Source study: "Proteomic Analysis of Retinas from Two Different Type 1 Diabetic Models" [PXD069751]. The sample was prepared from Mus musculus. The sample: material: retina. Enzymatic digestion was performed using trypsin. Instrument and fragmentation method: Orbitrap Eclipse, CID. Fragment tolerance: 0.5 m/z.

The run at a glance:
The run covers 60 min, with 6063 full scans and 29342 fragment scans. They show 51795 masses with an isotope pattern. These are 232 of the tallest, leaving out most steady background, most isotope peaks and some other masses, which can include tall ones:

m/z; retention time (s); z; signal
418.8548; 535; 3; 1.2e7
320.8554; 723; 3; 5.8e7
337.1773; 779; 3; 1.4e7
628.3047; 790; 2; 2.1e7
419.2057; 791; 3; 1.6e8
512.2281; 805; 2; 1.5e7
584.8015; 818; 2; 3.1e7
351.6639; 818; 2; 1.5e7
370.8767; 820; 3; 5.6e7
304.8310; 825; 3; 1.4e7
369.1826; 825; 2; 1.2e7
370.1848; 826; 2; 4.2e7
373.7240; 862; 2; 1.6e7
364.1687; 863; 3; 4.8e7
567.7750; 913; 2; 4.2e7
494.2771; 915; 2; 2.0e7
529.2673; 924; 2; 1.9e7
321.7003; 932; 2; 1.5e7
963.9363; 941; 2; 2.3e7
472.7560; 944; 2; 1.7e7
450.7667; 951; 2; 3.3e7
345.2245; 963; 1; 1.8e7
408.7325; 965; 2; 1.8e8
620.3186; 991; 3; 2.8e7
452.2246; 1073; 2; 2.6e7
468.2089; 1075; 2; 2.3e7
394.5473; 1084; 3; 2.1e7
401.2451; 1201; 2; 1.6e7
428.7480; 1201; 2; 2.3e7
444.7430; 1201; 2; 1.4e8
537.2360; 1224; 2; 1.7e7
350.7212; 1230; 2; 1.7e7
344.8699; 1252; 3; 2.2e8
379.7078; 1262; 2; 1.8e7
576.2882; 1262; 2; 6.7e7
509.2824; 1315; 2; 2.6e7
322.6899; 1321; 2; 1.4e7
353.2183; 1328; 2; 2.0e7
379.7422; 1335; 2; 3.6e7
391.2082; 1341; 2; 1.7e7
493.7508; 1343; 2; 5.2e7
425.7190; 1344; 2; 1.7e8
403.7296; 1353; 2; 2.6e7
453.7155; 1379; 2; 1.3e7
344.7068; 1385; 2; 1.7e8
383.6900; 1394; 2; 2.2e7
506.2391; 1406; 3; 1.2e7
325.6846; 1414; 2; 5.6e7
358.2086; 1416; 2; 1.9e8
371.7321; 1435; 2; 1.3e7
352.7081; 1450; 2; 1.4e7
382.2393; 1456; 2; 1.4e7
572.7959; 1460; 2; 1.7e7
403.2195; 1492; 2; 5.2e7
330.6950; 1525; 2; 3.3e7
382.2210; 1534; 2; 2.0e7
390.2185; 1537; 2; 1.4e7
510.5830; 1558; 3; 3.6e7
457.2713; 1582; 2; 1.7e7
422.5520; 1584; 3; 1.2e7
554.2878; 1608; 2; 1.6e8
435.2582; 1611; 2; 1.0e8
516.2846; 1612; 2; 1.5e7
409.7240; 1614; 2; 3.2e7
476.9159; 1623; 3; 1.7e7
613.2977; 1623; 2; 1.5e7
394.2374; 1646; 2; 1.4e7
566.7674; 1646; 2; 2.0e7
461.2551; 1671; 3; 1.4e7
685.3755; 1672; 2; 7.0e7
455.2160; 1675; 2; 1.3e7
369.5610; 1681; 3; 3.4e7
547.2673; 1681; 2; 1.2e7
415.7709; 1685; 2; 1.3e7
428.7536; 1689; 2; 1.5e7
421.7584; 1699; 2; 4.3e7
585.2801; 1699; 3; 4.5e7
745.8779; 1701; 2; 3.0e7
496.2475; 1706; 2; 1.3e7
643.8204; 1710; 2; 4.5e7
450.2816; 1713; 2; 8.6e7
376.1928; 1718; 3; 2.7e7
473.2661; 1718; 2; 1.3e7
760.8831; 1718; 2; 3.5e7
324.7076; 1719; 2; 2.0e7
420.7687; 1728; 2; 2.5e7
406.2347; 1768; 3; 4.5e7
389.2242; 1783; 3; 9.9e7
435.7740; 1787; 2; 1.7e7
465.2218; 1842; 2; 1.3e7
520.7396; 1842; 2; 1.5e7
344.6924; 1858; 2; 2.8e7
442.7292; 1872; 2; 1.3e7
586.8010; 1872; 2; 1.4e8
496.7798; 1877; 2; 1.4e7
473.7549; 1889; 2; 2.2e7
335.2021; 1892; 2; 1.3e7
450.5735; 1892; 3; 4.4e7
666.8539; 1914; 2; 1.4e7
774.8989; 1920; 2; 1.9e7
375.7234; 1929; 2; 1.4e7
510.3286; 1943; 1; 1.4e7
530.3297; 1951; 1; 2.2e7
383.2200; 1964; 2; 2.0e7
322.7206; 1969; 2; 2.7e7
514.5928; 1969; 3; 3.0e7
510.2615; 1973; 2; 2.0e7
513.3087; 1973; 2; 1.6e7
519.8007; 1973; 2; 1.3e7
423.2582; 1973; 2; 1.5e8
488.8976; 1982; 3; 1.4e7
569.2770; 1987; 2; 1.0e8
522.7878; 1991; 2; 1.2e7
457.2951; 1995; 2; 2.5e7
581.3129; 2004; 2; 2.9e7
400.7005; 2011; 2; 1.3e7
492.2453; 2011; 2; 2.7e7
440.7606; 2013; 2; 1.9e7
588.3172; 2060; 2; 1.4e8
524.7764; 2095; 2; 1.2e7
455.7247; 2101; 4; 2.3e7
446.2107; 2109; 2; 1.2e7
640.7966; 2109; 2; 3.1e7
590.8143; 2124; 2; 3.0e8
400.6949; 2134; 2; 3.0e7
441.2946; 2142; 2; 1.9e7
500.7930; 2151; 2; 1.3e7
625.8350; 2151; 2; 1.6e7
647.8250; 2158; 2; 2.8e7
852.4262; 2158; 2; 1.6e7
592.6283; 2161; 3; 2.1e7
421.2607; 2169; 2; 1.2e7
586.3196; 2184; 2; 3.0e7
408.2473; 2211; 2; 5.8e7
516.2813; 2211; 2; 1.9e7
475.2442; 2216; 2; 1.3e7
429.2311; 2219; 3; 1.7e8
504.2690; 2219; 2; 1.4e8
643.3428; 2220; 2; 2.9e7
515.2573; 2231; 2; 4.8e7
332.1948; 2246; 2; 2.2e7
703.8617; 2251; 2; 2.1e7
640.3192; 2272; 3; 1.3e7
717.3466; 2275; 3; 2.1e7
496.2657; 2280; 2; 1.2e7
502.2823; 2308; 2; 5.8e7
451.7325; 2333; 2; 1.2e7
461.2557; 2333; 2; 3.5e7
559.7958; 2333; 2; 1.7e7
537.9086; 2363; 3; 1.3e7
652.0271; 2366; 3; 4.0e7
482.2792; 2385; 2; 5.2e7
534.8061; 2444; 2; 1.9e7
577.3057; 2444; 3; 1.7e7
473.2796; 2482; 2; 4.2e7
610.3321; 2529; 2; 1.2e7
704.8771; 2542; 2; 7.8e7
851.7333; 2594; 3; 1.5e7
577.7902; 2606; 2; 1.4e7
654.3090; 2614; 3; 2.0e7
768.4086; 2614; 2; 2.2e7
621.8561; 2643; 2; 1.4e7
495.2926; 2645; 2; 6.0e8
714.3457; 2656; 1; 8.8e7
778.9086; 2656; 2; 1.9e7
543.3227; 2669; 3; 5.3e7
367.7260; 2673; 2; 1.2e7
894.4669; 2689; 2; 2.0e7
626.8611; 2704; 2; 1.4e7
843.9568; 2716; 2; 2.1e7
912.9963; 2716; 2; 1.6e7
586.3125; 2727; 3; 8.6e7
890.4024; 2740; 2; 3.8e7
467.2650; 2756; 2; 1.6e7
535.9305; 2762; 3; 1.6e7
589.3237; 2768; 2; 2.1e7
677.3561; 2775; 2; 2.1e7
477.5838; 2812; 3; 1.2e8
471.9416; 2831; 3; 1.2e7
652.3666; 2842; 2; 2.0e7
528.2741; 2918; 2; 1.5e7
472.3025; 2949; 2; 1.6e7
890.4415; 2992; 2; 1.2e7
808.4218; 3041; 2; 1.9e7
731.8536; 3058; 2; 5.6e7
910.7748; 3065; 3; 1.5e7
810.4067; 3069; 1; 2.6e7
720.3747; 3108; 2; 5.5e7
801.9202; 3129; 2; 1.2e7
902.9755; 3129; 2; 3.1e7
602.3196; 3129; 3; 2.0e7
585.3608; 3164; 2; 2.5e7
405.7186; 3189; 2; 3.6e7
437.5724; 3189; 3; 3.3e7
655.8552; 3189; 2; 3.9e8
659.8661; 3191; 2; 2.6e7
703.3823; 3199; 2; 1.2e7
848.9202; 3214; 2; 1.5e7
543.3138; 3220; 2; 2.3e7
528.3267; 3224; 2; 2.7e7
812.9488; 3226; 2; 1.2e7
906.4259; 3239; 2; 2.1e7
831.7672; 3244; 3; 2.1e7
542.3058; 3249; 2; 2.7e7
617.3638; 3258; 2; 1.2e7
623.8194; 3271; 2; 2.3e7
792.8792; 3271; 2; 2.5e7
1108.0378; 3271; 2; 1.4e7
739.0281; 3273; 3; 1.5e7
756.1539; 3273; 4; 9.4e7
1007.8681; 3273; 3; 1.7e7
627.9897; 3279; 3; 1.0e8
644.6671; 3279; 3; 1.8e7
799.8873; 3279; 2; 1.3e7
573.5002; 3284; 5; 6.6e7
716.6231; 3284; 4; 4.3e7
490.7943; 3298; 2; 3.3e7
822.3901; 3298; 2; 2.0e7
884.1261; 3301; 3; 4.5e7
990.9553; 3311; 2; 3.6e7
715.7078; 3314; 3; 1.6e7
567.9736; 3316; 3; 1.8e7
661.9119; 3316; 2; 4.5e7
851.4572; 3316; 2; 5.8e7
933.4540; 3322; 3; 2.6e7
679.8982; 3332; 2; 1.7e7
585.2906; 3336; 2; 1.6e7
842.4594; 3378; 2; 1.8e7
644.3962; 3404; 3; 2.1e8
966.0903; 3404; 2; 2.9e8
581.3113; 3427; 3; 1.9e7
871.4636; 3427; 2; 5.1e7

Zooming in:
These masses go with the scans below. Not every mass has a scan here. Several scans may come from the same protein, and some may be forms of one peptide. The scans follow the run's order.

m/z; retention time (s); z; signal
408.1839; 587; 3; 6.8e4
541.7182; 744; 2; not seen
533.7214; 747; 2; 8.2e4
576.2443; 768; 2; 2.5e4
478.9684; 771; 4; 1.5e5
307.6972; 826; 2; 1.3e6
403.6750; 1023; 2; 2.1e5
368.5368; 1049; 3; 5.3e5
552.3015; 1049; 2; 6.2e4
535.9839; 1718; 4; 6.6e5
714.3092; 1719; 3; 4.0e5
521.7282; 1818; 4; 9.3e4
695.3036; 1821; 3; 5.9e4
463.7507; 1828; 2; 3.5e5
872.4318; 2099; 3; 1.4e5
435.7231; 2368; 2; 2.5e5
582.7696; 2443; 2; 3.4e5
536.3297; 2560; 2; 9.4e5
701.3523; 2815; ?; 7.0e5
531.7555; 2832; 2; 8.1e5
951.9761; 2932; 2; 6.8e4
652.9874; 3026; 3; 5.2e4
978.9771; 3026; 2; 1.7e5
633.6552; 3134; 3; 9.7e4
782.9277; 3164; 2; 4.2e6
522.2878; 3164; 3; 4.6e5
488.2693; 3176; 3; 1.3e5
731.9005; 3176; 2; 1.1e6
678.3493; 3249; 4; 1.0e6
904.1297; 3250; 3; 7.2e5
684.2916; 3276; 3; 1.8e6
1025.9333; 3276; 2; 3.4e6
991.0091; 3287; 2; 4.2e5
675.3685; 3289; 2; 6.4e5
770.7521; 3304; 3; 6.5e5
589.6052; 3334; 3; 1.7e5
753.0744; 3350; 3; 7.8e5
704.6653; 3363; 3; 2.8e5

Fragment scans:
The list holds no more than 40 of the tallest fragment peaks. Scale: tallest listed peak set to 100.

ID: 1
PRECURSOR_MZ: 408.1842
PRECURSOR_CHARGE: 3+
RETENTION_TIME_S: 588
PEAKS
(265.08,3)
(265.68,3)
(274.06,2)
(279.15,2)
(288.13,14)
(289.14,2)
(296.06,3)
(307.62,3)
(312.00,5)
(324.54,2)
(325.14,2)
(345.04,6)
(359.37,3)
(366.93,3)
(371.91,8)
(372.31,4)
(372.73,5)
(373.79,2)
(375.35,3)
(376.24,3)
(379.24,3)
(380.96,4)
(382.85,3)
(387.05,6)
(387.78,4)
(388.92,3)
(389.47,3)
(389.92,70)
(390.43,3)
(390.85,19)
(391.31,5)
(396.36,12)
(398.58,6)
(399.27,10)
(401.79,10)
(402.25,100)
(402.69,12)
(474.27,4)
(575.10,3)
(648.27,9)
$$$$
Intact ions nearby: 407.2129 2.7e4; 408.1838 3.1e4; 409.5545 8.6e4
What each peak is: 648.27 [y6], 288.13 [b5++], 402.25 [prec-H2O+++]
Assignment: RGEMTGEEGEK
Certainty: fairly high
Alternatives: n/a
Protein: Sodium/potassium/calcium exchanger 1 (Slc24a1, Q91WD8)

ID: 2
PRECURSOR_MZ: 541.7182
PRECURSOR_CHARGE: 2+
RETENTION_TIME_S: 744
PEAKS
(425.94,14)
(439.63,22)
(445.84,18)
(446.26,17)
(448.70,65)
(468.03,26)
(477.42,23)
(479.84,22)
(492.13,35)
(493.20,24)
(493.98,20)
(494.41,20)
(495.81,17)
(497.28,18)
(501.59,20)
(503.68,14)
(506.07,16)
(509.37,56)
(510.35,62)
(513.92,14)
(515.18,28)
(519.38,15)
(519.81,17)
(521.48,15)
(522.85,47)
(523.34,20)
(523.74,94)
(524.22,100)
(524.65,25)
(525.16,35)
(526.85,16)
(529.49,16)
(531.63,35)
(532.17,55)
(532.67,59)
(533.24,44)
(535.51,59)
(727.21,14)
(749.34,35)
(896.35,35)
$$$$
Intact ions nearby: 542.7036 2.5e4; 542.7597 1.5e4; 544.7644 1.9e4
What each peak is: 749.34 [y7], 896.35 [y8 +M[Oxidation]], 448.70 [y8++], 492.13 [b5], 532.67 [prec-H2O++]
Assignment: GEM[Oxidation]TGEEGEK
Certainty: fairly high
Alternatives: n/a
Protein: Sodium/potassium/calcium exchanger 1 (Slc24a1, Q91WD8)

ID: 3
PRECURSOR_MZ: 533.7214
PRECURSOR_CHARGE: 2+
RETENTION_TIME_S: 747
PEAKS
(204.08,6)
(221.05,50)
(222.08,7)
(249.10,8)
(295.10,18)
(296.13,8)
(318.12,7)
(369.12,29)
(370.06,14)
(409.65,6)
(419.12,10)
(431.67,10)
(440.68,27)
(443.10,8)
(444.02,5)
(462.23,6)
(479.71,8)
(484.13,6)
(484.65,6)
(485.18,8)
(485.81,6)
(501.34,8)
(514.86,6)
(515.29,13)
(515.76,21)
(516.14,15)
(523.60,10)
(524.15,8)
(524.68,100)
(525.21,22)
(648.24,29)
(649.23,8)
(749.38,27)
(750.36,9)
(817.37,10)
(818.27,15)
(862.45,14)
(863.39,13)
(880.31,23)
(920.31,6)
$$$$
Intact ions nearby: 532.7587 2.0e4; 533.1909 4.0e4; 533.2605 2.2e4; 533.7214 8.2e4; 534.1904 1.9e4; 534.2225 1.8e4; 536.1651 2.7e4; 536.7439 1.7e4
Compared with scan 2, the neutral mass is about 15.99 Da lighter. Recurring here: scan 2's y7. Shifted by that mass, divided by the ion's charge: scan 2's y8 to 880.31, y8++ to 440.68.
What each peak is: 462.23 [y4], 648.24 [y6 +GE], 749.38 [y7 +T], 880.31 [y8 +M], 440.68 [y8++], 318.12 [b3 +GEM], 419.12 [b4 +T], 920.31 [b9], 524.68 [prec-H2O++], 649.23 [y6 iso1], 750.36 [y7 iso1]
Assignment: GEMTGEEGEK
Certainty: high
Alternatives: n/a
Protein: Sodium/potassium/calcium exchanger 1 (Slc24a1, Q91WD8)

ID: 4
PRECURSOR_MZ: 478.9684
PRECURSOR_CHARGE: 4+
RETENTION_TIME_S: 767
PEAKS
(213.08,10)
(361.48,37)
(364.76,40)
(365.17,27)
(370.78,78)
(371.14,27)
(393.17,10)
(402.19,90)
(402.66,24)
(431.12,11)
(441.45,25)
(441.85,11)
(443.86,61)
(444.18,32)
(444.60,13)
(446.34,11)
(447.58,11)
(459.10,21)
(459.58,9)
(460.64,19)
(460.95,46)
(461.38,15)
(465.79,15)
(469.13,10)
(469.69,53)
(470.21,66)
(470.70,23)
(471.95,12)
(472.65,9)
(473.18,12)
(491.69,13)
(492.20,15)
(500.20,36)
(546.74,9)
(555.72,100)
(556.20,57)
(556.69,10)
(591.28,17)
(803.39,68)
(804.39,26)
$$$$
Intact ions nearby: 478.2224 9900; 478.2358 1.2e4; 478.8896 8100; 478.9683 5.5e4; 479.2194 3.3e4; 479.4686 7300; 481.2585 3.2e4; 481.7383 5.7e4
What each peak is: 591.28 [y5], 803.39 [y7 +PD], 402.19 [y7++], 441.45 [b8++], 491.69 [b9++ +T], 555.72 [b10++ +Q], 371.14 [b10+++], 546.74 [b10-H2O++], 804.39 [y7 iso1]
Assignment: DKHEGQGETQPDDTEVK
Certainty: fairly high
Alternatives: n/a
Protein: Sodium/potassium/calcium exchanger 1 (Slc24a1, Q91WD8)

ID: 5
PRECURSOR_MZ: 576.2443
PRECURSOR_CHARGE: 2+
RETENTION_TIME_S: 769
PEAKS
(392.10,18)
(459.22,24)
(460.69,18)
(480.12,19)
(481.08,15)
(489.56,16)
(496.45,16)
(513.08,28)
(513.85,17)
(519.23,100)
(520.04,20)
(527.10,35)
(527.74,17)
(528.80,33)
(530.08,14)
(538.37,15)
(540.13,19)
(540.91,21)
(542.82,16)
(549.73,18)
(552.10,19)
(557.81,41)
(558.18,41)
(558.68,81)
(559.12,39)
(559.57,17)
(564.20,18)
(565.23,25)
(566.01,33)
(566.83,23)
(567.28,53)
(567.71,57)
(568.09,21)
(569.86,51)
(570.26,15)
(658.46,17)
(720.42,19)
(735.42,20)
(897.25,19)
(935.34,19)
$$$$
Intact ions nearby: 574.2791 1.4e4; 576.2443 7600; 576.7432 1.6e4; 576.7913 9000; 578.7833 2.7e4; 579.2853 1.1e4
What each peak is: 735.42 [y7], 935.34 [y9 +AE], 567.28 [prec-H2O++]
Assignment: DTAEDSATADR
Certainty: low
Alternatives: n/a
Protein: N-terminal kinase-like protein (Scyl1, Q9EQC5), if the peptide is right

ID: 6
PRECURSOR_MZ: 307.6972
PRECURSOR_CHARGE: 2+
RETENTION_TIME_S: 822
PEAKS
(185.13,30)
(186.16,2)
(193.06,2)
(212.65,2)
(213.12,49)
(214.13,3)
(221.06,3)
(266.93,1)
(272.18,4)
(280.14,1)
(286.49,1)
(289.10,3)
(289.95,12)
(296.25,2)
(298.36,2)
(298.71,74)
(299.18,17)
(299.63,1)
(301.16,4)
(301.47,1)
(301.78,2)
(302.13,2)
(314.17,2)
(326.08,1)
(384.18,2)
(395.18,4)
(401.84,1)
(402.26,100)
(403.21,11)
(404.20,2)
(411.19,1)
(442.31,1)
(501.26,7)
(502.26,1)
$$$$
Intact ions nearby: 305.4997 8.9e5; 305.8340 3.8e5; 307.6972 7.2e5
What each peak is: no ion series assigned
Assignment: unknown

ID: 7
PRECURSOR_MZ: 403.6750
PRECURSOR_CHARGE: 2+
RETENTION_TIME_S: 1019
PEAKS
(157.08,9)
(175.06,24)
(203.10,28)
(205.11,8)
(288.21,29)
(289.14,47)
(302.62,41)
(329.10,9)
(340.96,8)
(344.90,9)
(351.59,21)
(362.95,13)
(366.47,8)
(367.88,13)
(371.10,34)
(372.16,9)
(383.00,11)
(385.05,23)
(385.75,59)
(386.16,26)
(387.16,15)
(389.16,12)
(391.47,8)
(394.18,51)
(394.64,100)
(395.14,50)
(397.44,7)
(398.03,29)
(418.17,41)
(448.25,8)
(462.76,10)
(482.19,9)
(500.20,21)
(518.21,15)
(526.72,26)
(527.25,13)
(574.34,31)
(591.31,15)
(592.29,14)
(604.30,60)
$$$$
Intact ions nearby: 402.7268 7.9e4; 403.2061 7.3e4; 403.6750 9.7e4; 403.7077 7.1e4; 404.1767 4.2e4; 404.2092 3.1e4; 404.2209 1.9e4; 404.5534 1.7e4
What each peak is: 289.14 [y3 +GGR], 418.17 [y4 +E], 604.30 [y5 +W], 302.62 [y5++], 203.10 [b2 +DS], 389.16 [b3 +W], 518.21 [b4 +E], 157.08 [y1-H2O], 371.10 [b3-H2O], 500.20 [b4-H2O], 175.06 [a2 or y1], 394.64 [prec-H2O++], 372.16 [b3-H2O iso1]
Assignment: DSWEGGR
Certainty: fairly high
Alternatives: n/a
Protein: Transmembrane glycoprotein NMB (Gpnmb, Q99P91)

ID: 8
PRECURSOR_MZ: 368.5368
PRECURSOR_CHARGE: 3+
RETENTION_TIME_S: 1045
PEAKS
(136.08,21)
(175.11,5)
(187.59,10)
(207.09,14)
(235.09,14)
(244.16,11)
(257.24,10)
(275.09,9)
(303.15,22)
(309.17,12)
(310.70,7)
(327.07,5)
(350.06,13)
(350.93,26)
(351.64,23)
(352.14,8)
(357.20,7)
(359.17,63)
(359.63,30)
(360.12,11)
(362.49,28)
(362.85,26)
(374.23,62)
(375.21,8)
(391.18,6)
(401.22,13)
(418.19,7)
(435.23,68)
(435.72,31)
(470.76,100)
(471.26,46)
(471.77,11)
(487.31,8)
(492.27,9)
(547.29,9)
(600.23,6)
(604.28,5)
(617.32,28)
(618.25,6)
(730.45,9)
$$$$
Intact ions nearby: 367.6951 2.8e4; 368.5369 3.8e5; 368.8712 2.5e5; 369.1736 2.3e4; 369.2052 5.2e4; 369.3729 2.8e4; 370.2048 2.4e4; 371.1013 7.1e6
What each peak is: 175.11 [y1 +R], 303.15 [y2 +Q], 374.23 [y3 +A], 487.31 [y4 +I], 244.16 [y4++], 435.23 [y7++ +RPE], 470.76 [y8++ +A], 235.09 [b2 +YA], 391.18 [b3 +R], 617.32 [b5 +PE], 730.45 [b6 +I], 401.22 [b7++ +A], 600.23 [b5-NH3], 207.09 [a2], 309.17 [b5++ or y5++], 362.49 [prec-H2O+++], 136.08 [immonium Y], 375.21 [y3 iso1], 618.25 [b5 iso1]
Assignment: YARPEIAQR
Certainty: high
Alternatives: n/a
Protein: Retinol-binding protein 3 (Rbp3, P49194)

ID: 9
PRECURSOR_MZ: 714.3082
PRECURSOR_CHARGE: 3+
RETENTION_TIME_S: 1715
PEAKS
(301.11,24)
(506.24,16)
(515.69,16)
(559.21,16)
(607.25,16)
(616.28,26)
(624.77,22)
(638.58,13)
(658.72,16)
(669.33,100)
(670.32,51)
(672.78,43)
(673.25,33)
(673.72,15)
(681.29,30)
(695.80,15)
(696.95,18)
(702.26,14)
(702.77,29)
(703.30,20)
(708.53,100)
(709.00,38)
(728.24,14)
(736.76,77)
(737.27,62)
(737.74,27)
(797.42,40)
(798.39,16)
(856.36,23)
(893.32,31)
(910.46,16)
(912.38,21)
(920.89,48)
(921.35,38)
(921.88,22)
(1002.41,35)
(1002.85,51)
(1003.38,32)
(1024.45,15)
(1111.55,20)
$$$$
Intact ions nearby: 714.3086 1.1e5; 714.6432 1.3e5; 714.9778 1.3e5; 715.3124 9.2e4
What each peak is: 669.33 [y5], 797.42 [y6 +Q], 910.46 [y7 +L], 1024.45 [y8 +N], 1111.55 [y9 +S], 624.77 [y10++ +H], 856.36 [y14++], 920.89 [y15++ +E], 1002.85 [y16++ +Y], 301.11 [b2 +HY], 893.32 [b7], 515.69 [b8++ +H], 559.21 [b9++ +S], 672.78 [b11++ +NL], 736.76 [b12++ +Q], 607.25 [b10-H2O++], 728.24 [b12-NH3++ or b12-H2O++], 708.53 [prec-H2O+++], 670.32 [y5 iso1], 798.39 [y6 iso1]
Assignment: HYEC[Carbamidomethyl]STDHSNLQPYFSR
Certainty: high
Alternatives: n/a
Protein: Gamma-crystallin D (Crygd, P04342) (or a close relative)

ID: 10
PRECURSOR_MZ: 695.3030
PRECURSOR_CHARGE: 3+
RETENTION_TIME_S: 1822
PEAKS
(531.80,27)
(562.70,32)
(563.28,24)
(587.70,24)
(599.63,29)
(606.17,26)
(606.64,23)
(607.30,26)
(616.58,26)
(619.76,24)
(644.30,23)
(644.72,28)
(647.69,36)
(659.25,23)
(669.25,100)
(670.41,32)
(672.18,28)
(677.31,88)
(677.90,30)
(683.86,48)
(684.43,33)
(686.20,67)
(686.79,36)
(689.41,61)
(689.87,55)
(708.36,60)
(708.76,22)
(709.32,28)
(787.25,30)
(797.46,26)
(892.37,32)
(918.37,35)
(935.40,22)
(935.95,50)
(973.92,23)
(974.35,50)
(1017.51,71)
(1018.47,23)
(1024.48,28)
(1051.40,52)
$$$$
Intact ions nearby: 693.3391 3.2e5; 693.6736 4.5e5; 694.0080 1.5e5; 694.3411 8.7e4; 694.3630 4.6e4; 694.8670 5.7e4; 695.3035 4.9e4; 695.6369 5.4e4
Against scan 9, the neutral mass is about 57.02 Da lighter. The peaks in common include scan 9's y5, y6 and y8. Shifted by that mass, divided by the ion's charge: scan 9's b11++ to 644.72, b12++ to 708.36, y15++ to 892.37, y16++ to 974.35.
What each peak is: 669.25 [y5], 797.46 [y6 +Q], 1024.48 [y8 +NL], 892.37 [y15++], 974.35 [y16++ +Y], 587.70 [b10++], 644.72 [b11++ +L], 708.36 [b12++ +Q], 689.41 [prec-H2O+++], 670.41 [y5 iso1]
Assignment: HYECSTDHSNLQPYFSR
Certainty: fairly high
Alternatives: n/a
Protein: Gamma-crystallin D (Crygd, P04342) (or a close relative)

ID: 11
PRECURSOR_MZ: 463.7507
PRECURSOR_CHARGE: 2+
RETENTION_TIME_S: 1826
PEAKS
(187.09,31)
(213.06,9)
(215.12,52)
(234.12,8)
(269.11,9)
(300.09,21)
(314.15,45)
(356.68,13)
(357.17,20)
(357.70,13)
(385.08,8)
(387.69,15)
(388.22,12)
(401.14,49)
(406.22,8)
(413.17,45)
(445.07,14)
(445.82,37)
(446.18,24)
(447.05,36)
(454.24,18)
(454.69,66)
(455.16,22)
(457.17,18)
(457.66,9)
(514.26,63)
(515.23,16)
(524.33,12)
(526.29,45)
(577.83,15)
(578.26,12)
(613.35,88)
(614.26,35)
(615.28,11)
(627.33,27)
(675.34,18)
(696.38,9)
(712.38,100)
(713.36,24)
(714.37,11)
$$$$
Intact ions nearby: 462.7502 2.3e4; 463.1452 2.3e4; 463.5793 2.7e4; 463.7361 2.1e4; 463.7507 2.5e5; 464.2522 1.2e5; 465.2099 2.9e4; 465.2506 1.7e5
What each peak is: 213.06 [y2 +GH], 300.09 [y3 +S], 401.14 [y4 +T], 514.26 [y5 +L], 613.35 [y6 +V], 712.38 [y7 +V], 356.68 [y7++], 406.22 [y8++ +V], 215.12 [b2 +DV], 314.15 [b3 +V], 413.17 [b4 +V], 526.29 [b5 +L], 627.33 [b6 +T], 696.38 [b7-H2O], 187.09 [a2], 454.69 [prec-H2O++], 515.23 [y5 iso1], 614.26 [y6 iso1], 713.36 [y7 iso1]
Assignment: DVVVLTSGH
Certainty: high
Alternatives: n/a
Protein: Retinol-binding protein 3 (Rbp3, P49194)

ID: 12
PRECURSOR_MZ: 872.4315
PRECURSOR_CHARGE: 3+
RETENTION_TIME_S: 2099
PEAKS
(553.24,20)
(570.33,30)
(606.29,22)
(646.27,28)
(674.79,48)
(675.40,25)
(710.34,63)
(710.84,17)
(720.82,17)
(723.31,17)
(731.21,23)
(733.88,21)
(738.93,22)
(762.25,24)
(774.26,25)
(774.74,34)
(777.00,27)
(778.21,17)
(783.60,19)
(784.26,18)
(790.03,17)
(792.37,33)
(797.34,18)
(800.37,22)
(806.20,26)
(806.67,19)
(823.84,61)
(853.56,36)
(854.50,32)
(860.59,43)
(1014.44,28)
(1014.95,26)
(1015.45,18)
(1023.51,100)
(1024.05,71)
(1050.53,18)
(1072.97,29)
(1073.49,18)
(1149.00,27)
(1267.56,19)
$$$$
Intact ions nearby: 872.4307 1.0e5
What each peak is: 1050.53 [y11], 674.79 [y15++], 710.34 [y16++ +A], 774.74 [y18++ +GA], 823.84 [y19++ +V], 1023.51 [y24++], 1072.97 [y25++ +V], 570.33 [b6], 1267.56 [b15], 783.60 [b19++], 553.24 [b6-NH3], 1149.00 [b27++ or y27-H2O++]
Assignment: GENGIVGPTGSVGAAGPSGPNGPP[Oxidation]GPVGSR
Certainty: very low
Alternatives: n/a
Protein: Collagen alpha-2(I) chain (Col1a2, Q01149), if the peptide is right

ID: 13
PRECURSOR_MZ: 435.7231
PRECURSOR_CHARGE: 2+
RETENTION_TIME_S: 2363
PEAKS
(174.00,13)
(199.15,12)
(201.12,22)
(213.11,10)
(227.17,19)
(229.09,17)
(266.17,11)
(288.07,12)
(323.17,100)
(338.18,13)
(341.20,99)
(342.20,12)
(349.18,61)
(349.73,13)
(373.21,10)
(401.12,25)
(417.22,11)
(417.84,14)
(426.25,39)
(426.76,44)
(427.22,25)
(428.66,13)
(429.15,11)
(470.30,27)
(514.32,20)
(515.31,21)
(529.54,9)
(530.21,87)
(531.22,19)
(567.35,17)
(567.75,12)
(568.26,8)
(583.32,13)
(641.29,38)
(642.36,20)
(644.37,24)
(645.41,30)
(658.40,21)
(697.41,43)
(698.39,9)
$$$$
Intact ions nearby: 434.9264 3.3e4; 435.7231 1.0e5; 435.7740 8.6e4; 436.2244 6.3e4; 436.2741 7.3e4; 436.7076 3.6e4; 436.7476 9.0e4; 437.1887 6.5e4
What each peak is: 341.20 [y3 +PPK], 470.30 [y4 +E], 583.32 [y5 +L], 697.41 [y6 +N], 349.18 [y6++], 174.00 [b1 +[Acetyl]-M], 288.07 [b2 +N], 401.12 [b3 +L], 530.21 [b4 +E], 227.17 [y2-NH3], 323.17 [y3-H2O], 373.21 [a3], 426.76 [prec-H2O++], 531.22 [b4 iso1], 698.39 [y6 iso1]
Assignment: [Acetyl]-MNLEPPK
Certainty: high
Alternatives: n/a
Protein: Retinal rod rhodopsin-sensitive cGMP 3',5'-cyclic phosphodiesterase subunit gamma (Pde6g, P09174)

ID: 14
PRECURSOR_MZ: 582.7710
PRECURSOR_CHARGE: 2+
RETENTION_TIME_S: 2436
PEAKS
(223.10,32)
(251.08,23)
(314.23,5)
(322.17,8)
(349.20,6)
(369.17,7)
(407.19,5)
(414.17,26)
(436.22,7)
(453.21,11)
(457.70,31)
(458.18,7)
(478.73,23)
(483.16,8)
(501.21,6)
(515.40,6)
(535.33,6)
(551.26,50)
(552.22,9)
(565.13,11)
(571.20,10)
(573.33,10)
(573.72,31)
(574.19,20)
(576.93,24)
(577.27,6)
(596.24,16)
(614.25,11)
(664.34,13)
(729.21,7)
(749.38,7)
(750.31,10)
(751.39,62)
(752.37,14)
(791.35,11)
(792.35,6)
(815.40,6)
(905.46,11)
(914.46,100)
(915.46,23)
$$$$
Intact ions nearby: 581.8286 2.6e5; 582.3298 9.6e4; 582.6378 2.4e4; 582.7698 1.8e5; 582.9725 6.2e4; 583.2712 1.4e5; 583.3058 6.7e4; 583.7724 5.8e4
What each peak is: 322.17 [y2 +FR], 436.22 [y3 +N], 551.26 [y4 +D], 664.34 [y5 +L], 751.39 [y6 +S], 914.46 [y7 +Y], 457.70 [y7++], 251.08 [b2 +SY], 414.17 [b3 +Y], 501.21 [b4 +S], 614.25 [b5 +L], 729.21 [b6 +D], 483.16 [b4-H2O], 596.24 [b5-H2O], 223.10 [a2], 815.40 [a7], 573.72 [prec-H2O++], 552.22 [y4 iso1], 752.37 [y6 iso1], 915.46 [y7 iso1]
Assignment: SYYSLDNFR
Certainty: high
Alternatives: n/a
Protein: ABPBG12 (Scgb2b12, S4R2L0)

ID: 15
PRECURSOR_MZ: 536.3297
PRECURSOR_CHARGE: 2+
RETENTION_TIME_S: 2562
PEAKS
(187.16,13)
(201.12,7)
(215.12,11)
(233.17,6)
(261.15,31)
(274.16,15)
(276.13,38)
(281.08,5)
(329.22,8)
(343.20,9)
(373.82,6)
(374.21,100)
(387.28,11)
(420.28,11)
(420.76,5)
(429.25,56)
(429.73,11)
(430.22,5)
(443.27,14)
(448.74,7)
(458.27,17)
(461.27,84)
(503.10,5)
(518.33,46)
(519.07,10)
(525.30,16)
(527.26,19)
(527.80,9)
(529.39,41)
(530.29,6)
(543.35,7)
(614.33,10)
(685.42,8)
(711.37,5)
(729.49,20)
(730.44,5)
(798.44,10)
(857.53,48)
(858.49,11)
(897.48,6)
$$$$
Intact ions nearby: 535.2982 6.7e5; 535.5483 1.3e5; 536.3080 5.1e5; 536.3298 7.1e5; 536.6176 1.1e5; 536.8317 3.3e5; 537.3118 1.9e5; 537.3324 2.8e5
What each peak is: 274.16 [y2 +VR], 458.27 [y4 +AL], 685.42 [y6 +VQ], 343.20 [y6++], 614.33 [b6], 798.44 [b8 +AL], 897.48 [b9 +V], 387.28 [y3 or b4], 527.26 [prec-H2O++]
Assignment: STVVVQALVR
Certainty: fairly high
Alternatives: n/a
Protein: Abnormal spindle-like microcephaly-associated protein homolog (Aspm, Q8CJ27)

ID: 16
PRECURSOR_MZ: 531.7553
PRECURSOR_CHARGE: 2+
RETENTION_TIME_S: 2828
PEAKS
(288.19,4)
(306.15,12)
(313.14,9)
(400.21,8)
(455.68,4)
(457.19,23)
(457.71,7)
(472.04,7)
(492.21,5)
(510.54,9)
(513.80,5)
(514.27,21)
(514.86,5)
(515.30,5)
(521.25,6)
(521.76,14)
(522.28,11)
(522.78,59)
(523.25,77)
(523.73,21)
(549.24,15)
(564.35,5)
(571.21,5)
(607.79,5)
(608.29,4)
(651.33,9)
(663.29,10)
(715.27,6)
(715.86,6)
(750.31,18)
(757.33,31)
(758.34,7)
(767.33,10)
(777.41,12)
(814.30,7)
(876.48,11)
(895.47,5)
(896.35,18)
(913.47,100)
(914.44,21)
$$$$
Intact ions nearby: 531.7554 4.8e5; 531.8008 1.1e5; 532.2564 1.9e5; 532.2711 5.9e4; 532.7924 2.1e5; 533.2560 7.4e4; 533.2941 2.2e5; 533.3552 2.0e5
What each peak is: 306.15 [y3 +GVM], 492.21 [y4 +W], 549.24 [y5 +G], 663.29 [y6 +N], 750.31 [y7 +S], 313.14 [b3 +LAQ], 400.21 [b4 +S], 514.27 [b5 +N], 571.21 [b6 +G], 757.33 [b7 +W], 814.30 [b8 +G], 913.47 [b9 +V], 288.19 [y3-H2O], 895.47 [b9-H2O], 896.35 [b9-NH3], 522.78 [prec-H2O++], 758.34 [b7 iso1], 914.44 [b9 iso1]
Assignment: LAQSNGWGVM
Certainty: high
Alternatives: n/a
Protein: Alpha-enolase (Eno1, P17182) (or a close relative)

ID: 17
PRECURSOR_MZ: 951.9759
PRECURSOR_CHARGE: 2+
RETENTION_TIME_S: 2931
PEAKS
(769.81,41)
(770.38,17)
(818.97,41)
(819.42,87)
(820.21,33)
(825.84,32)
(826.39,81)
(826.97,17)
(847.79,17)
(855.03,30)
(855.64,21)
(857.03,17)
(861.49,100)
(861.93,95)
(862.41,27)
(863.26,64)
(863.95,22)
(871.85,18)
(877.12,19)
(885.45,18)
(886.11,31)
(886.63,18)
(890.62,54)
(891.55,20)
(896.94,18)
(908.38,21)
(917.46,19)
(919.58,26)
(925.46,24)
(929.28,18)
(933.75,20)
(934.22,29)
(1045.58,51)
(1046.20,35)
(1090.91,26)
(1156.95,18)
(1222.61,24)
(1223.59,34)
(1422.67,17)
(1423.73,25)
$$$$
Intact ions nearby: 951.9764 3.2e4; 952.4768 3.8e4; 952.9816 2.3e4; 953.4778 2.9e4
What each peak is: 908.38 [b9], 1222.61 [b13], 1422.67 [b15 +AE], 861.49 [b18++ +DIA]
Assignment: DVVVLTSGHTGGVAEDIAY
Certainty: low
Alternatives: n/a
Protein: Retinol-binding protein 3 (Rbp3, P49194), if the peptide is right

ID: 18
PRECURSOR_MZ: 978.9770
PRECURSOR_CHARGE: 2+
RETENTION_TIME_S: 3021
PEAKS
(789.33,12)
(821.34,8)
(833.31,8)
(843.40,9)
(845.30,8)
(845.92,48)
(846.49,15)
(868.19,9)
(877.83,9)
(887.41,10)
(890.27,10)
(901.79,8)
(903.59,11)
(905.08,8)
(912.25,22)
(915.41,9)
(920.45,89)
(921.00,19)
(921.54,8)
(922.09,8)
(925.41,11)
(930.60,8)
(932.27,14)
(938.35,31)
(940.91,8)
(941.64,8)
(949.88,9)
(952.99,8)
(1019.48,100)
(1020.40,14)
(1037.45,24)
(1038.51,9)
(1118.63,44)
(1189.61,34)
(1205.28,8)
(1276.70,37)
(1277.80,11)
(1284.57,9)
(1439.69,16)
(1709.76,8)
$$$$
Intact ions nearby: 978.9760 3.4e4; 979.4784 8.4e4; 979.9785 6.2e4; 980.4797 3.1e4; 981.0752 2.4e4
What each peak is: 833.31 [y7], 920.45 [y8 +S], 1019.48 [y9 +V], 1118.63 [y10 +V], 1189.61 [y11 +A], 1276.70 [y12 +S], 1439.69 [y13 +Y], 843.40 [y15++ +MD], 887.41 [y16++ +S], 938.35 [b9], 1037.45 [b10 +V], 1709.76 [b16], 821.34 [b8-H2O], 1020.40 [y9 iso1], 1038.51 [b10 iso1], 1277.80 [y12 iso1]
Assignment: LASMDYSAVVSEEDLVTK
Certainty: high
Alternatives: n/a
Protein: Retinol-binding protein 3 (Rbp3, P49194)

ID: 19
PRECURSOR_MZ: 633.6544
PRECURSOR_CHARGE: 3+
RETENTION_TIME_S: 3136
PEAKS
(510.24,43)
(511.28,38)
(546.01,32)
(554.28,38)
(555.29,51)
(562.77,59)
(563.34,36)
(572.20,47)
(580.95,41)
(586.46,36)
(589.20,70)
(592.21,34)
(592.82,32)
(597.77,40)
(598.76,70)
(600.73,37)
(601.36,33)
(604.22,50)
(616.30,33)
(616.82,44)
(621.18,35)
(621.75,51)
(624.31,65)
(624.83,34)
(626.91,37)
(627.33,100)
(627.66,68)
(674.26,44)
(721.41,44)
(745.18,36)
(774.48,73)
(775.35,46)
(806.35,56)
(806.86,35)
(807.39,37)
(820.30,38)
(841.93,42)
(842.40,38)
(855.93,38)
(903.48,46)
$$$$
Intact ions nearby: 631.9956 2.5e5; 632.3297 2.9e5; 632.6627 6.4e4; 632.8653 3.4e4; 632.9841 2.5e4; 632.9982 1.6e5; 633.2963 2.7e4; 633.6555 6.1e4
What each peak is: no ion series assigned
Assignment: no reliable match

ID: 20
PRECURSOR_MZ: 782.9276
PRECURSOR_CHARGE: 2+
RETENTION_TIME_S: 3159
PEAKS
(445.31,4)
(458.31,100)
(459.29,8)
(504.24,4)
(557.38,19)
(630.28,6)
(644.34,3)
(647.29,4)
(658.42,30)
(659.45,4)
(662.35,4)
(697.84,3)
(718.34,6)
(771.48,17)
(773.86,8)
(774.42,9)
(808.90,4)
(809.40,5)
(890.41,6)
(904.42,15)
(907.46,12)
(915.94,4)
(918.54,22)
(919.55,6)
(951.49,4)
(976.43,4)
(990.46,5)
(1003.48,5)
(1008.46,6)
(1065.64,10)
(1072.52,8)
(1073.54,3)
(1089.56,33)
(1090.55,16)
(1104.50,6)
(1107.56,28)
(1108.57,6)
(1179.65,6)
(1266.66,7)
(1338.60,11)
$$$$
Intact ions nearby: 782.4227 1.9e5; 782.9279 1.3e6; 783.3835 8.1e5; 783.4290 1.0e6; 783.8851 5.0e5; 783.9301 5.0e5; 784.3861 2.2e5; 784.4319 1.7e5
What each peak is: 458.31 [y4], 557.38 [y5 +V], 658.42 [y6 +T], 771.48 [y7 +L], 918.54 [y8 +F], 1065.64 [y9 +F], 1179.65 [y10 +N], 1266.66 [y11 +S], 697.84 [y12++ +Q], 647.29 [b6], 907.46 [b8 +FL], 1008.46 [b9 +T], 1107.56 [b10 +V], 630.28 [b6-NH3], 890.41 [b8-NH3], 990.46 [b9-H2O], 1089.56 [b10-H2O], 459.29 [y4 iso1], 659.45 [y6 iso1], 919.55 [y8 iso1], 1108.57 [b10 iso1]
Assignment: IGQSNFFLTVPVSR
Certainty: high
Alternatives: n/a
Protein: Retinol-binding protein 3 (Rbp3, P49194)

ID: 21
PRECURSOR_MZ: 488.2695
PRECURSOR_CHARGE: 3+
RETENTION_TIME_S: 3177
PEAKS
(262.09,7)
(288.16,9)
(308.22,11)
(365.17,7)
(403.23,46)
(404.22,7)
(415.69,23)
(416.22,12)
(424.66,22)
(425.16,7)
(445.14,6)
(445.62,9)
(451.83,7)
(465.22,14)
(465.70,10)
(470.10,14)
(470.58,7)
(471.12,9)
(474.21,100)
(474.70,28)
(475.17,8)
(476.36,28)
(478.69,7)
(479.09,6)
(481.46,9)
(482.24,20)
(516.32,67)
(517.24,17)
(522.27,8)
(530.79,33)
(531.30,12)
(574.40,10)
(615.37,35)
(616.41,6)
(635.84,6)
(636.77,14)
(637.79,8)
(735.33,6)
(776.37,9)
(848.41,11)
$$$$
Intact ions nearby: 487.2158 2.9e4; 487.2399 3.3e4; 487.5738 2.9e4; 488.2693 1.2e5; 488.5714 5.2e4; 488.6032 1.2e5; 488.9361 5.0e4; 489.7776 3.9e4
What each peak is: 288.16 [y2 +LR], 403.23 [y3 +D], 516.32 [y4 +L], 615.37 [y5 +V], 308.22 [y5++], 451.83 [y8++ +SSL], 735.33 [b7], 848.41 [b8 +L], 424.66 [b8++], 474.21 [b9++ +V], 530.79 [b10++ +L], 415.69 [b8-H2O++], 465.22 [b9-H2O++], 635.84 [b12-H2O++], 482.24 [prec-H2O+++], 404.22 [y3 iso1], 517.24 [y4 iso1], 616.41 [y5 iso1]
Assignment: QLMSTSSLVLDLR
Certainty: high
Alternatives: n/a
Protein: a variant or close relative of Retinol-binding protein 3 (Rbp3, P49194)

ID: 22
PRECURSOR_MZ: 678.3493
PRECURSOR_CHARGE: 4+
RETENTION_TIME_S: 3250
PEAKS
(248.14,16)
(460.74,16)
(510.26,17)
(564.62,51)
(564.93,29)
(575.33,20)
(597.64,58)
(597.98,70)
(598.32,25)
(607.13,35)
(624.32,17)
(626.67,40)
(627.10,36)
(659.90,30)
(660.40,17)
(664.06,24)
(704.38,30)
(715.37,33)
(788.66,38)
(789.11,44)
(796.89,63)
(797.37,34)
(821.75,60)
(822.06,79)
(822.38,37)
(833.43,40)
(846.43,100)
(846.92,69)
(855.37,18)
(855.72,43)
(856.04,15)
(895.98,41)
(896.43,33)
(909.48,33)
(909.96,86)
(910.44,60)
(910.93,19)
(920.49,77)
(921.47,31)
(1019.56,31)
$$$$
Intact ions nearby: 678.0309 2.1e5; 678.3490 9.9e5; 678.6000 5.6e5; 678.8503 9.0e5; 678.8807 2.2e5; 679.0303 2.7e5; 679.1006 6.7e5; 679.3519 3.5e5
Compared with scan 18, this peptide measures about 753.43 Da heavier. The peaks in common include that scan's y7, y8 and y9.
What each peak is: 248.14 [y2 +TK], 575.33 [y5 +DLV], 704.38 [y6 +E], 833.43 [y7 +E], 920.49 [y8 +S], 1019.56 [y9 +V], 510.26 [y9++], 796.89 [b15++], 846.43 [b16++ +V], 564.93 [b16+++], 895.98 [b17++ +V], 597.98 [b17+++], 822.06 [b23+++], 855.72 [b24+++ +T], 921.47 [y8 iso1]
Assignment: VPGLLHHLASMDYSAVVSEEDLVTK
Certainty: fairly high
Alternatives: n/a
Protein: Retinol-binding protein 3 (Rbp3, P49194)

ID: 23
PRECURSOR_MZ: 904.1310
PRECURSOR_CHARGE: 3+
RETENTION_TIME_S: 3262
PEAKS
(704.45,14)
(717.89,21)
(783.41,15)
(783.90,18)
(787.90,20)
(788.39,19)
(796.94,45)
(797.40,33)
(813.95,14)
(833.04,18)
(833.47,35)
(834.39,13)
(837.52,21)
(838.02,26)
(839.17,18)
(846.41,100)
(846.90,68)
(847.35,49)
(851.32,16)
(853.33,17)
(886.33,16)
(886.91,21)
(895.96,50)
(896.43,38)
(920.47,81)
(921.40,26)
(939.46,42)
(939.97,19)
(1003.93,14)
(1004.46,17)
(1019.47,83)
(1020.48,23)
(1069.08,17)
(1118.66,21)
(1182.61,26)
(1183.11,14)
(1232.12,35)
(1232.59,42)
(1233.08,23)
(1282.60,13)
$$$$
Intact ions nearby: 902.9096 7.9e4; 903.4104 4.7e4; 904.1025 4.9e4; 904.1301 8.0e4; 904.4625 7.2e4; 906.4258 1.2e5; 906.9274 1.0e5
The same neutral mass as scan 22, at another charge and at about the same time. Recurring here: that scan's b15++, b16++, b17++, y6, y7, y8 and y9.
What each peak is: 704.45 [y6], 833.47 [y7 +E], 920.47 [y8 +S], 1019.47 [y9 +V], 1118.66 [y10 +V], 717.89 [b13++], 796.94 [b15++ +SA], 846.41 [b16++ +V], 895.96 [b17++ +V], 939.46 [b18++ +S], 1004.46 [b19++ +E], 1182.61 [b22++ +EDL], 1232.59 [b23++ +V], 1282.60 [b24++ +T], 787.90 [b15-H2O++], 837.52 [b16-H2O++], 886.91 [y16++ or b17-H2O++], 834.39 [y7 iso1], 921.40 [y8 iso1], 1020.48 [y9 iso1]
Assignment: VPGLLHHLASMDYSAVVSEEDLVTK
Certainty: fairly high
Alternatives: n/a
Protein: Retinol-binding protein 3 (Rbp3, P49194)

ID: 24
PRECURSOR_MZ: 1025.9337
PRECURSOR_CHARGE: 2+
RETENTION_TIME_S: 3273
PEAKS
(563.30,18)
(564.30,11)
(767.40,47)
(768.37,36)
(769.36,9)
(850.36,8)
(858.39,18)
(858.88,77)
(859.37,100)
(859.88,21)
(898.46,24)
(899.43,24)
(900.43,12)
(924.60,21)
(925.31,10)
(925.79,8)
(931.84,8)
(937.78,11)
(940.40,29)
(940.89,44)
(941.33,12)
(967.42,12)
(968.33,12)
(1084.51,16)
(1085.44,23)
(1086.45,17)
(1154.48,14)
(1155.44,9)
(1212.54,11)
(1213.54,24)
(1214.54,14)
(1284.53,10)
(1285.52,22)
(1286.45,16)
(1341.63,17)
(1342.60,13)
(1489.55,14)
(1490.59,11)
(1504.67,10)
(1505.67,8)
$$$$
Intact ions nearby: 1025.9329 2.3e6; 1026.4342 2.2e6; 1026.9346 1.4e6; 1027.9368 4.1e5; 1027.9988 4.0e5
What each peak is: 563.30 [y5], 767.40 [y7 +GF], 898.46 [y8 +M], 1084.51 [y9 +W], 1212.54 [y10 +Q], 858.39 [y14++], 940.40 [y15++ +Y], 967.42 [b8], 1284.53 [b10 +WM], 1341.63 [b11 +G], 850.36 [y14-NH3++], 1342.60 [b11 iso1]
Assignment: GDYPDYQQWMGFSDSVR
Certainty: high
Alternatives: n/a
Protein: Gamma-crystallin D (Crygd, P04342) (or a close relative)

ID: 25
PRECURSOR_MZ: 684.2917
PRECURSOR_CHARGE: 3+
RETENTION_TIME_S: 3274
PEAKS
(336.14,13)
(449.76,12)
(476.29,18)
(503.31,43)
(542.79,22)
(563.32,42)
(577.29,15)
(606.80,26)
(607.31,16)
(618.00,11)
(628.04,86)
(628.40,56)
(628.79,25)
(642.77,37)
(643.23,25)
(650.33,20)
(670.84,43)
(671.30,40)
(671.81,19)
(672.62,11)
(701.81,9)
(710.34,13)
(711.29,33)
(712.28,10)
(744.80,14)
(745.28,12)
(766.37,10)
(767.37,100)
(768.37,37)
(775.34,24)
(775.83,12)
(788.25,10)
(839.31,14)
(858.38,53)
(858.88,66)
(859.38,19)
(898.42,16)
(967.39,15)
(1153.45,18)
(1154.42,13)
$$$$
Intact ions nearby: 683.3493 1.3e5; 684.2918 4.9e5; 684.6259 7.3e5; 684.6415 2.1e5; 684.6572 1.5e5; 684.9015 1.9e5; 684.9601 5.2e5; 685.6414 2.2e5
The same neutral mass as scan 24, at another charge and at about the same time. The peaks in common include scan 24's b8, y5, y7, y8 and y14++.
What each peak is: 476.29 [y4], 563.32 [y5 +S], 710.34 [y6 +F], 767.37 [y7 +G], 898.42 [y8 +M], 449.76 [y8++], 542.79 [y9++ +W], 606.80 [y10++ +Q], 670.84 [y11++ +Q], 858.38 [y14++ +PDY], 336.14 [b3 +GDY], 711.29 [b6 +PDY], 839.31 [b7 +Q], 967.39 [b8 +Q], 1153.45 [b9 +W], 577.29 [b9++], 642.77 [b10++ +M], 744.80 [b12++ +GF], 788.25 [b13++ +S], 712.28 [b6 iso1], 768.37 [y7 iso1], 1154.42 [b9 iso1]
Assignment: GDYPDYQQWMGFSDSVR
Certainty: high
Alternatives: n/a
Protein: Gamma-crystallin D (Crygd, P04342) (or a close relative)

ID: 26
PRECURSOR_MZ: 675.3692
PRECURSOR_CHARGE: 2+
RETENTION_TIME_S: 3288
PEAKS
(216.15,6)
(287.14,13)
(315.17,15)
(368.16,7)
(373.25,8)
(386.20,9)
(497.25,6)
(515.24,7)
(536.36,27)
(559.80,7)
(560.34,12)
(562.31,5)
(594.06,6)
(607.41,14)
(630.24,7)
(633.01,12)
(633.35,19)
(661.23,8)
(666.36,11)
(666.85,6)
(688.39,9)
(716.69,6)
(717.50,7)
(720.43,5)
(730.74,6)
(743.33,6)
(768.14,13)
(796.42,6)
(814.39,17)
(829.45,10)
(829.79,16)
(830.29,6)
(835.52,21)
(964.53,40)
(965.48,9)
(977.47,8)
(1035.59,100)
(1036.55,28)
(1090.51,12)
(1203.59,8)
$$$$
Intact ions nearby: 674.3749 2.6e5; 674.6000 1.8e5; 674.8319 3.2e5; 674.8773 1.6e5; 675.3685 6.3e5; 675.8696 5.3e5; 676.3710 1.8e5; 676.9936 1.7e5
What each peak is: 373.25 [y3 +ILK], 536.36 [y4 +Y], 607.41 [y5 +A], 720.43 [y6 +I], 835.52 [y7 +D], 964.53 [y8 +E], 1035.59 [y9 +A], 216.15 [b3 +TGG], 315.17 [b4 +V], 386.20 [b5 +A], 515.24 [b6 +E], 630.24 [b7 +D], 743.33 [b8 +I], 814.39 [b9 +A], 977.47 [b10 +Y], 1090.51 [b11 +I], 1203.59 [b12 +L], 368.16 [b5-H2O], 497.25 [b6-H2O], 796.42 [b9-H2O], 287.14 [a4], 666.36 [prec-H2O++], 965.48 [y8 iso1], 1036.55 [y9 iso1]
Assignment: TGGVAEDIAYILK
Certainty: high
Alternatives: n/a
Protein: Retinol-binding protein 3 (Rbp3, P49194)

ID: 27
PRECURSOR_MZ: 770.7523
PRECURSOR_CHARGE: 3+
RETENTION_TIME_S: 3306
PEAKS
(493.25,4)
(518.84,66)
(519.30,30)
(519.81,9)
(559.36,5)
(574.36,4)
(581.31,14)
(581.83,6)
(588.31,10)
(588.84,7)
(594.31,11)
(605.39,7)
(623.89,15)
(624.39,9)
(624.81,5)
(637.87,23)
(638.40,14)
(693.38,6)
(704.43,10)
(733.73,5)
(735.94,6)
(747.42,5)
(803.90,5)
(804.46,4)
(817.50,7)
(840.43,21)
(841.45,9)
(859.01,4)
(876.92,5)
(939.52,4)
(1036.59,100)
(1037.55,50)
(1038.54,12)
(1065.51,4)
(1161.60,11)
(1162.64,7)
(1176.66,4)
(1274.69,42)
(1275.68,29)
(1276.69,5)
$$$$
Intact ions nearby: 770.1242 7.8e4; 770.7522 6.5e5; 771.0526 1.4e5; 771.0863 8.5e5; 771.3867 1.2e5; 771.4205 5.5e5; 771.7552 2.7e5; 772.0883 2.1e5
What each peak is: 493.25 [y4], 594.31 [y5 +T], 693.38 [y6 +V], 840.43 [y7 +F], 939.52 [y8 +V], 1036.59 [y9 +P], 518.84 [y9++], 747.42 [y13++], 803.90 [y14++ +I], 605.39 [b5], 704.43 [b6 +V], 817.50 [b7 +I], 1161.60 [b10 +TDQ], 581.31 [b10++], 1274.69 [b11 +I], 637.87 [b11++], 735.94 [b13++ +PV], 859.01 [b15++ +FV], 588.31 [b5-NH3], 841.45 [y7 iso1], 1037.55 [y9 iso1], 1162.64 [b10 iso1], 1275.68 [b11 iso1]
Assignment: VKDVYVITDQIPVFVTMSQK
Certainty: high
Alternatives: n/a
Protein: Transmembrane glycoprotein NMB (Gpnmb, Q99P91)

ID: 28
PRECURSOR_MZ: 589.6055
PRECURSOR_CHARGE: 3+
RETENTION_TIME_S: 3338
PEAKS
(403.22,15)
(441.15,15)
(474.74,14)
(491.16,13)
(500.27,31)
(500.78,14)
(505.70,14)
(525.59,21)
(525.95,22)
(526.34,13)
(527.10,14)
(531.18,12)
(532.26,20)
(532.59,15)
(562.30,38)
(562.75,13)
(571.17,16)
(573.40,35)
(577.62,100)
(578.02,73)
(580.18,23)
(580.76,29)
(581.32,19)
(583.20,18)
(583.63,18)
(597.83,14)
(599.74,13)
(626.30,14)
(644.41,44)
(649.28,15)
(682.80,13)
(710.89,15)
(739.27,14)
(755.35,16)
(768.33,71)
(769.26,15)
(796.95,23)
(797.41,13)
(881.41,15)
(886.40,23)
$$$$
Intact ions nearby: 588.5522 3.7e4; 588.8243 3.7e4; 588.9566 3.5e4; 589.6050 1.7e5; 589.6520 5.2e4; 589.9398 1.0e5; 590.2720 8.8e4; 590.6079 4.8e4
What each peak is: 768.33 [y6], 881.41 [y7 +I], 441.15 [y7++], 571.17 [y9++ +EM], 599.74 [y10++ +G], 649.28 [y11++ +V], 626.30 [b6], 755.35 [b7 +E], 886.40 [b8 +M], 500.27 [b9++ +I], 769.26 [y6 iso1]
Assignment: EVLQVGEMIDDMEMK
Certainty: fairly high
Alternatives: n/a
Protein: Regulator of G-protein signaling 9-binding protein (Rgs9bp, Q148R9)

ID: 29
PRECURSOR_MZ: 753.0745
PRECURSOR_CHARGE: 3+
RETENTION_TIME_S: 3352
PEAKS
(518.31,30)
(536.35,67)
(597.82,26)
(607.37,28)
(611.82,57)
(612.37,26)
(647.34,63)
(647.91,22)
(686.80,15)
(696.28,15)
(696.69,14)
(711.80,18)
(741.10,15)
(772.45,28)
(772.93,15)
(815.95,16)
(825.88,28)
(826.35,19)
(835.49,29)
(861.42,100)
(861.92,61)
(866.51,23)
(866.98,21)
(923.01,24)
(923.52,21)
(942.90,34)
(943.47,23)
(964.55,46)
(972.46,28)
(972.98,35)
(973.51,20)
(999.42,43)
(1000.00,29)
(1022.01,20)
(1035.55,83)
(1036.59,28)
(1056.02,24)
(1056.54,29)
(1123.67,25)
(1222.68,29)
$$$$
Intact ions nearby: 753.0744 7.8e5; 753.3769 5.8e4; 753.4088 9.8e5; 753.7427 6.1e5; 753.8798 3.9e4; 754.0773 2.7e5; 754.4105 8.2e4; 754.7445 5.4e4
Relative to scan 26, this peptide measures about 907.48 Da heavier. Recurring here: that scan's y4, y5, y7, y8 and y9. Moved by the same mass: scan 26's b3 to 1123.67 (b12 here), b4 to 1222.68 (b13 here).
What each peak is: 536.35 [y4], 607.37 [y5 +A], 835.49 [y7 +DI], 964.55 [y8 +E], 1035.55 [y9 +A], 772.45 [y15++], 815.95 [y16++ +S], 866.51 [y17++ +T], 923.01 [y18++ +L], 972.98 [y19++ +V], 1022.01 [y20++ +V], 1123.67 [b12], 1222.68 [b13 +V], 611.82 [b13++], 647.34 [b14++ +A], 711.80 [b15++ +E], 825.88 [b17++ +DI], 861.42 [b18++ +A], 942.90 [b19++ +Y], 999.42 [b20++ +I], 1056.54 [b21++ +L], 518.31 [y4-H2O or y9++], 1036.59 [y9 iso1]
Assignment: DVVVLTSGHTGGVAEDIAYILK
Certainty: high
Alternatives: n/a
Protein: Retinol-binding protein 3 (Rbp3, P49194)

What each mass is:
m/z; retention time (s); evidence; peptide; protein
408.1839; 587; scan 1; RGEMTGEEGEK; Slc24a1
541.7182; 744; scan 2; GEM[Oxidation]TGEEGEK; Slc24a1
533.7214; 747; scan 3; GEMTGEEGEK; Slc24a1
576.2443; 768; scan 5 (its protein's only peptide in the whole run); DTAEDSATADR (uncertain); Scyl1, if the peptide is right (rests on one peptide)
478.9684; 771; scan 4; DKHEGQGETQPDDTEVK; Slc24a1
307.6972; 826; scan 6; unknown; -
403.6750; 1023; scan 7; DSWEGGR; Gpnmb
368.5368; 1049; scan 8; YARPEIAQR; Rbp3
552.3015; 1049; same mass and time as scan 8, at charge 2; YARPEIAQR; Rbp3
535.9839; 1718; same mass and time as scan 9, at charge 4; HYEC[Carbamidomethyl]STDHSNLQPYFSR; Crygd (or a close relative)
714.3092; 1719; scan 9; HYEC[Carbamidomethyl]STDHSNLQPYFSR; Crygd (or a close relative)
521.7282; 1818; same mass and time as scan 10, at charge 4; HYECSTDHSNLQPYFSR; Crygd (or a close relative)
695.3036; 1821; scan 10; HYECSTDHSNLQPYFSR; Crygd (or a close relative)
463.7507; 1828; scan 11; DVVVLTSGH; Rbp3
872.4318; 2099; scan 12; GENGIVGPTGSVGAAGPSGPNGPP[Oxidation]GPVGSR (only a guess); Col1a2, if the peptide is right
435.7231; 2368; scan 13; [Acetyl]-MNLEPPK; Pde6g
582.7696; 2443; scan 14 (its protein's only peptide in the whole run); SYYSLDNFR; Scgb2b12 (rests on one peptide)
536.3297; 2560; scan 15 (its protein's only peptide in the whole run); STVVVQALVR; Aspm (rests on one peptide)
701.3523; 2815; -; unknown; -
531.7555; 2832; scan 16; LAQSNGWGVM; Eno1 (or a close relative)
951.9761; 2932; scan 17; DVVVLTSGHTGGVAEDIAY (uncertain); Rbp3, if the peptide is right
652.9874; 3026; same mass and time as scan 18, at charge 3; LASMDYSAVVSEEDLVTK; Rbp3
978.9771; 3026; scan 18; LASMDYSAVVSEEDLVTK; Rbp3
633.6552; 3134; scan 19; unknown; -
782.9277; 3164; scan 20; IGQSNFFLTVPVSR; Rbp3
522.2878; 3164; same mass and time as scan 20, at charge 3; IGQSNFFLTVPVSR; Rbp3
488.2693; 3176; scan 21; QLMSTSSLVLDLR; a variant or close relative of Rbp3
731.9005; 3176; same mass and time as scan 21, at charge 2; QLMSTSSLVLDLR; a variant or close relative of Rbp3
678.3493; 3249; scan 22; VPGLLHHLASMDYSAVVSEEDLVTK; Rbp3
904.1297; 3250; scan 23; VPGLLHHLASMDYSAVVSEEDLVTK; Rbp3
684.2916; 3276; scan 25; GDYPDYQQWMGFSDSVR; Crygd (or a close relative)
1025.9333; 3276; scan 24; GDYPDYQQWMGFSDSVR; Crygd (or a close relative)
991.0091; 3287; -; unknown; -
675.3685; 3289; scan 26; TGGVAEDIAYILK; Rbp3
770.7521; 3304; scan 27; VKDVYVITDQIPVFVTMSQK; Gpnmb
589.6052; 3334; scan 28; EVLQVGEMIDDMEMK; Rgs9bp
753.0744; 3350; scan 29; DVVVLTSGHTGGVAEDIAYILK; Rbp3
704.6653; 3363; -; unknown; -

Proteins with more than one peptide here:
- Scans 1, 2, 3 and 4: 3 peptides of Sodium/potassium/calcium exchanger 1 (Slc24a1, Q91WD8). These scans cover residues 719-729 and 850-866 of its 1130 residues.
- Scans 7 and 27: 2 peptides of Transmembrane glycoprotein NMB (Gpnmb, Q99P91). These scans cover residues 71-77 and 226-245 of its 574 residues.
- Scans 8, 11, 18, 20, 21, 22, 23, 26 and 29: 8 peptides of Retinol-binding protein 3 (Rbp3, P49194) or of its close relatives. Scan 17 may belong here too.
- Scans 9, 10, 24 and 25: 2 peptides of Gamma-crystallin D (Crygd, P04342). These scans cover residues 16-32 and 61-77 of its 174 residues. Each could also come from a close relative.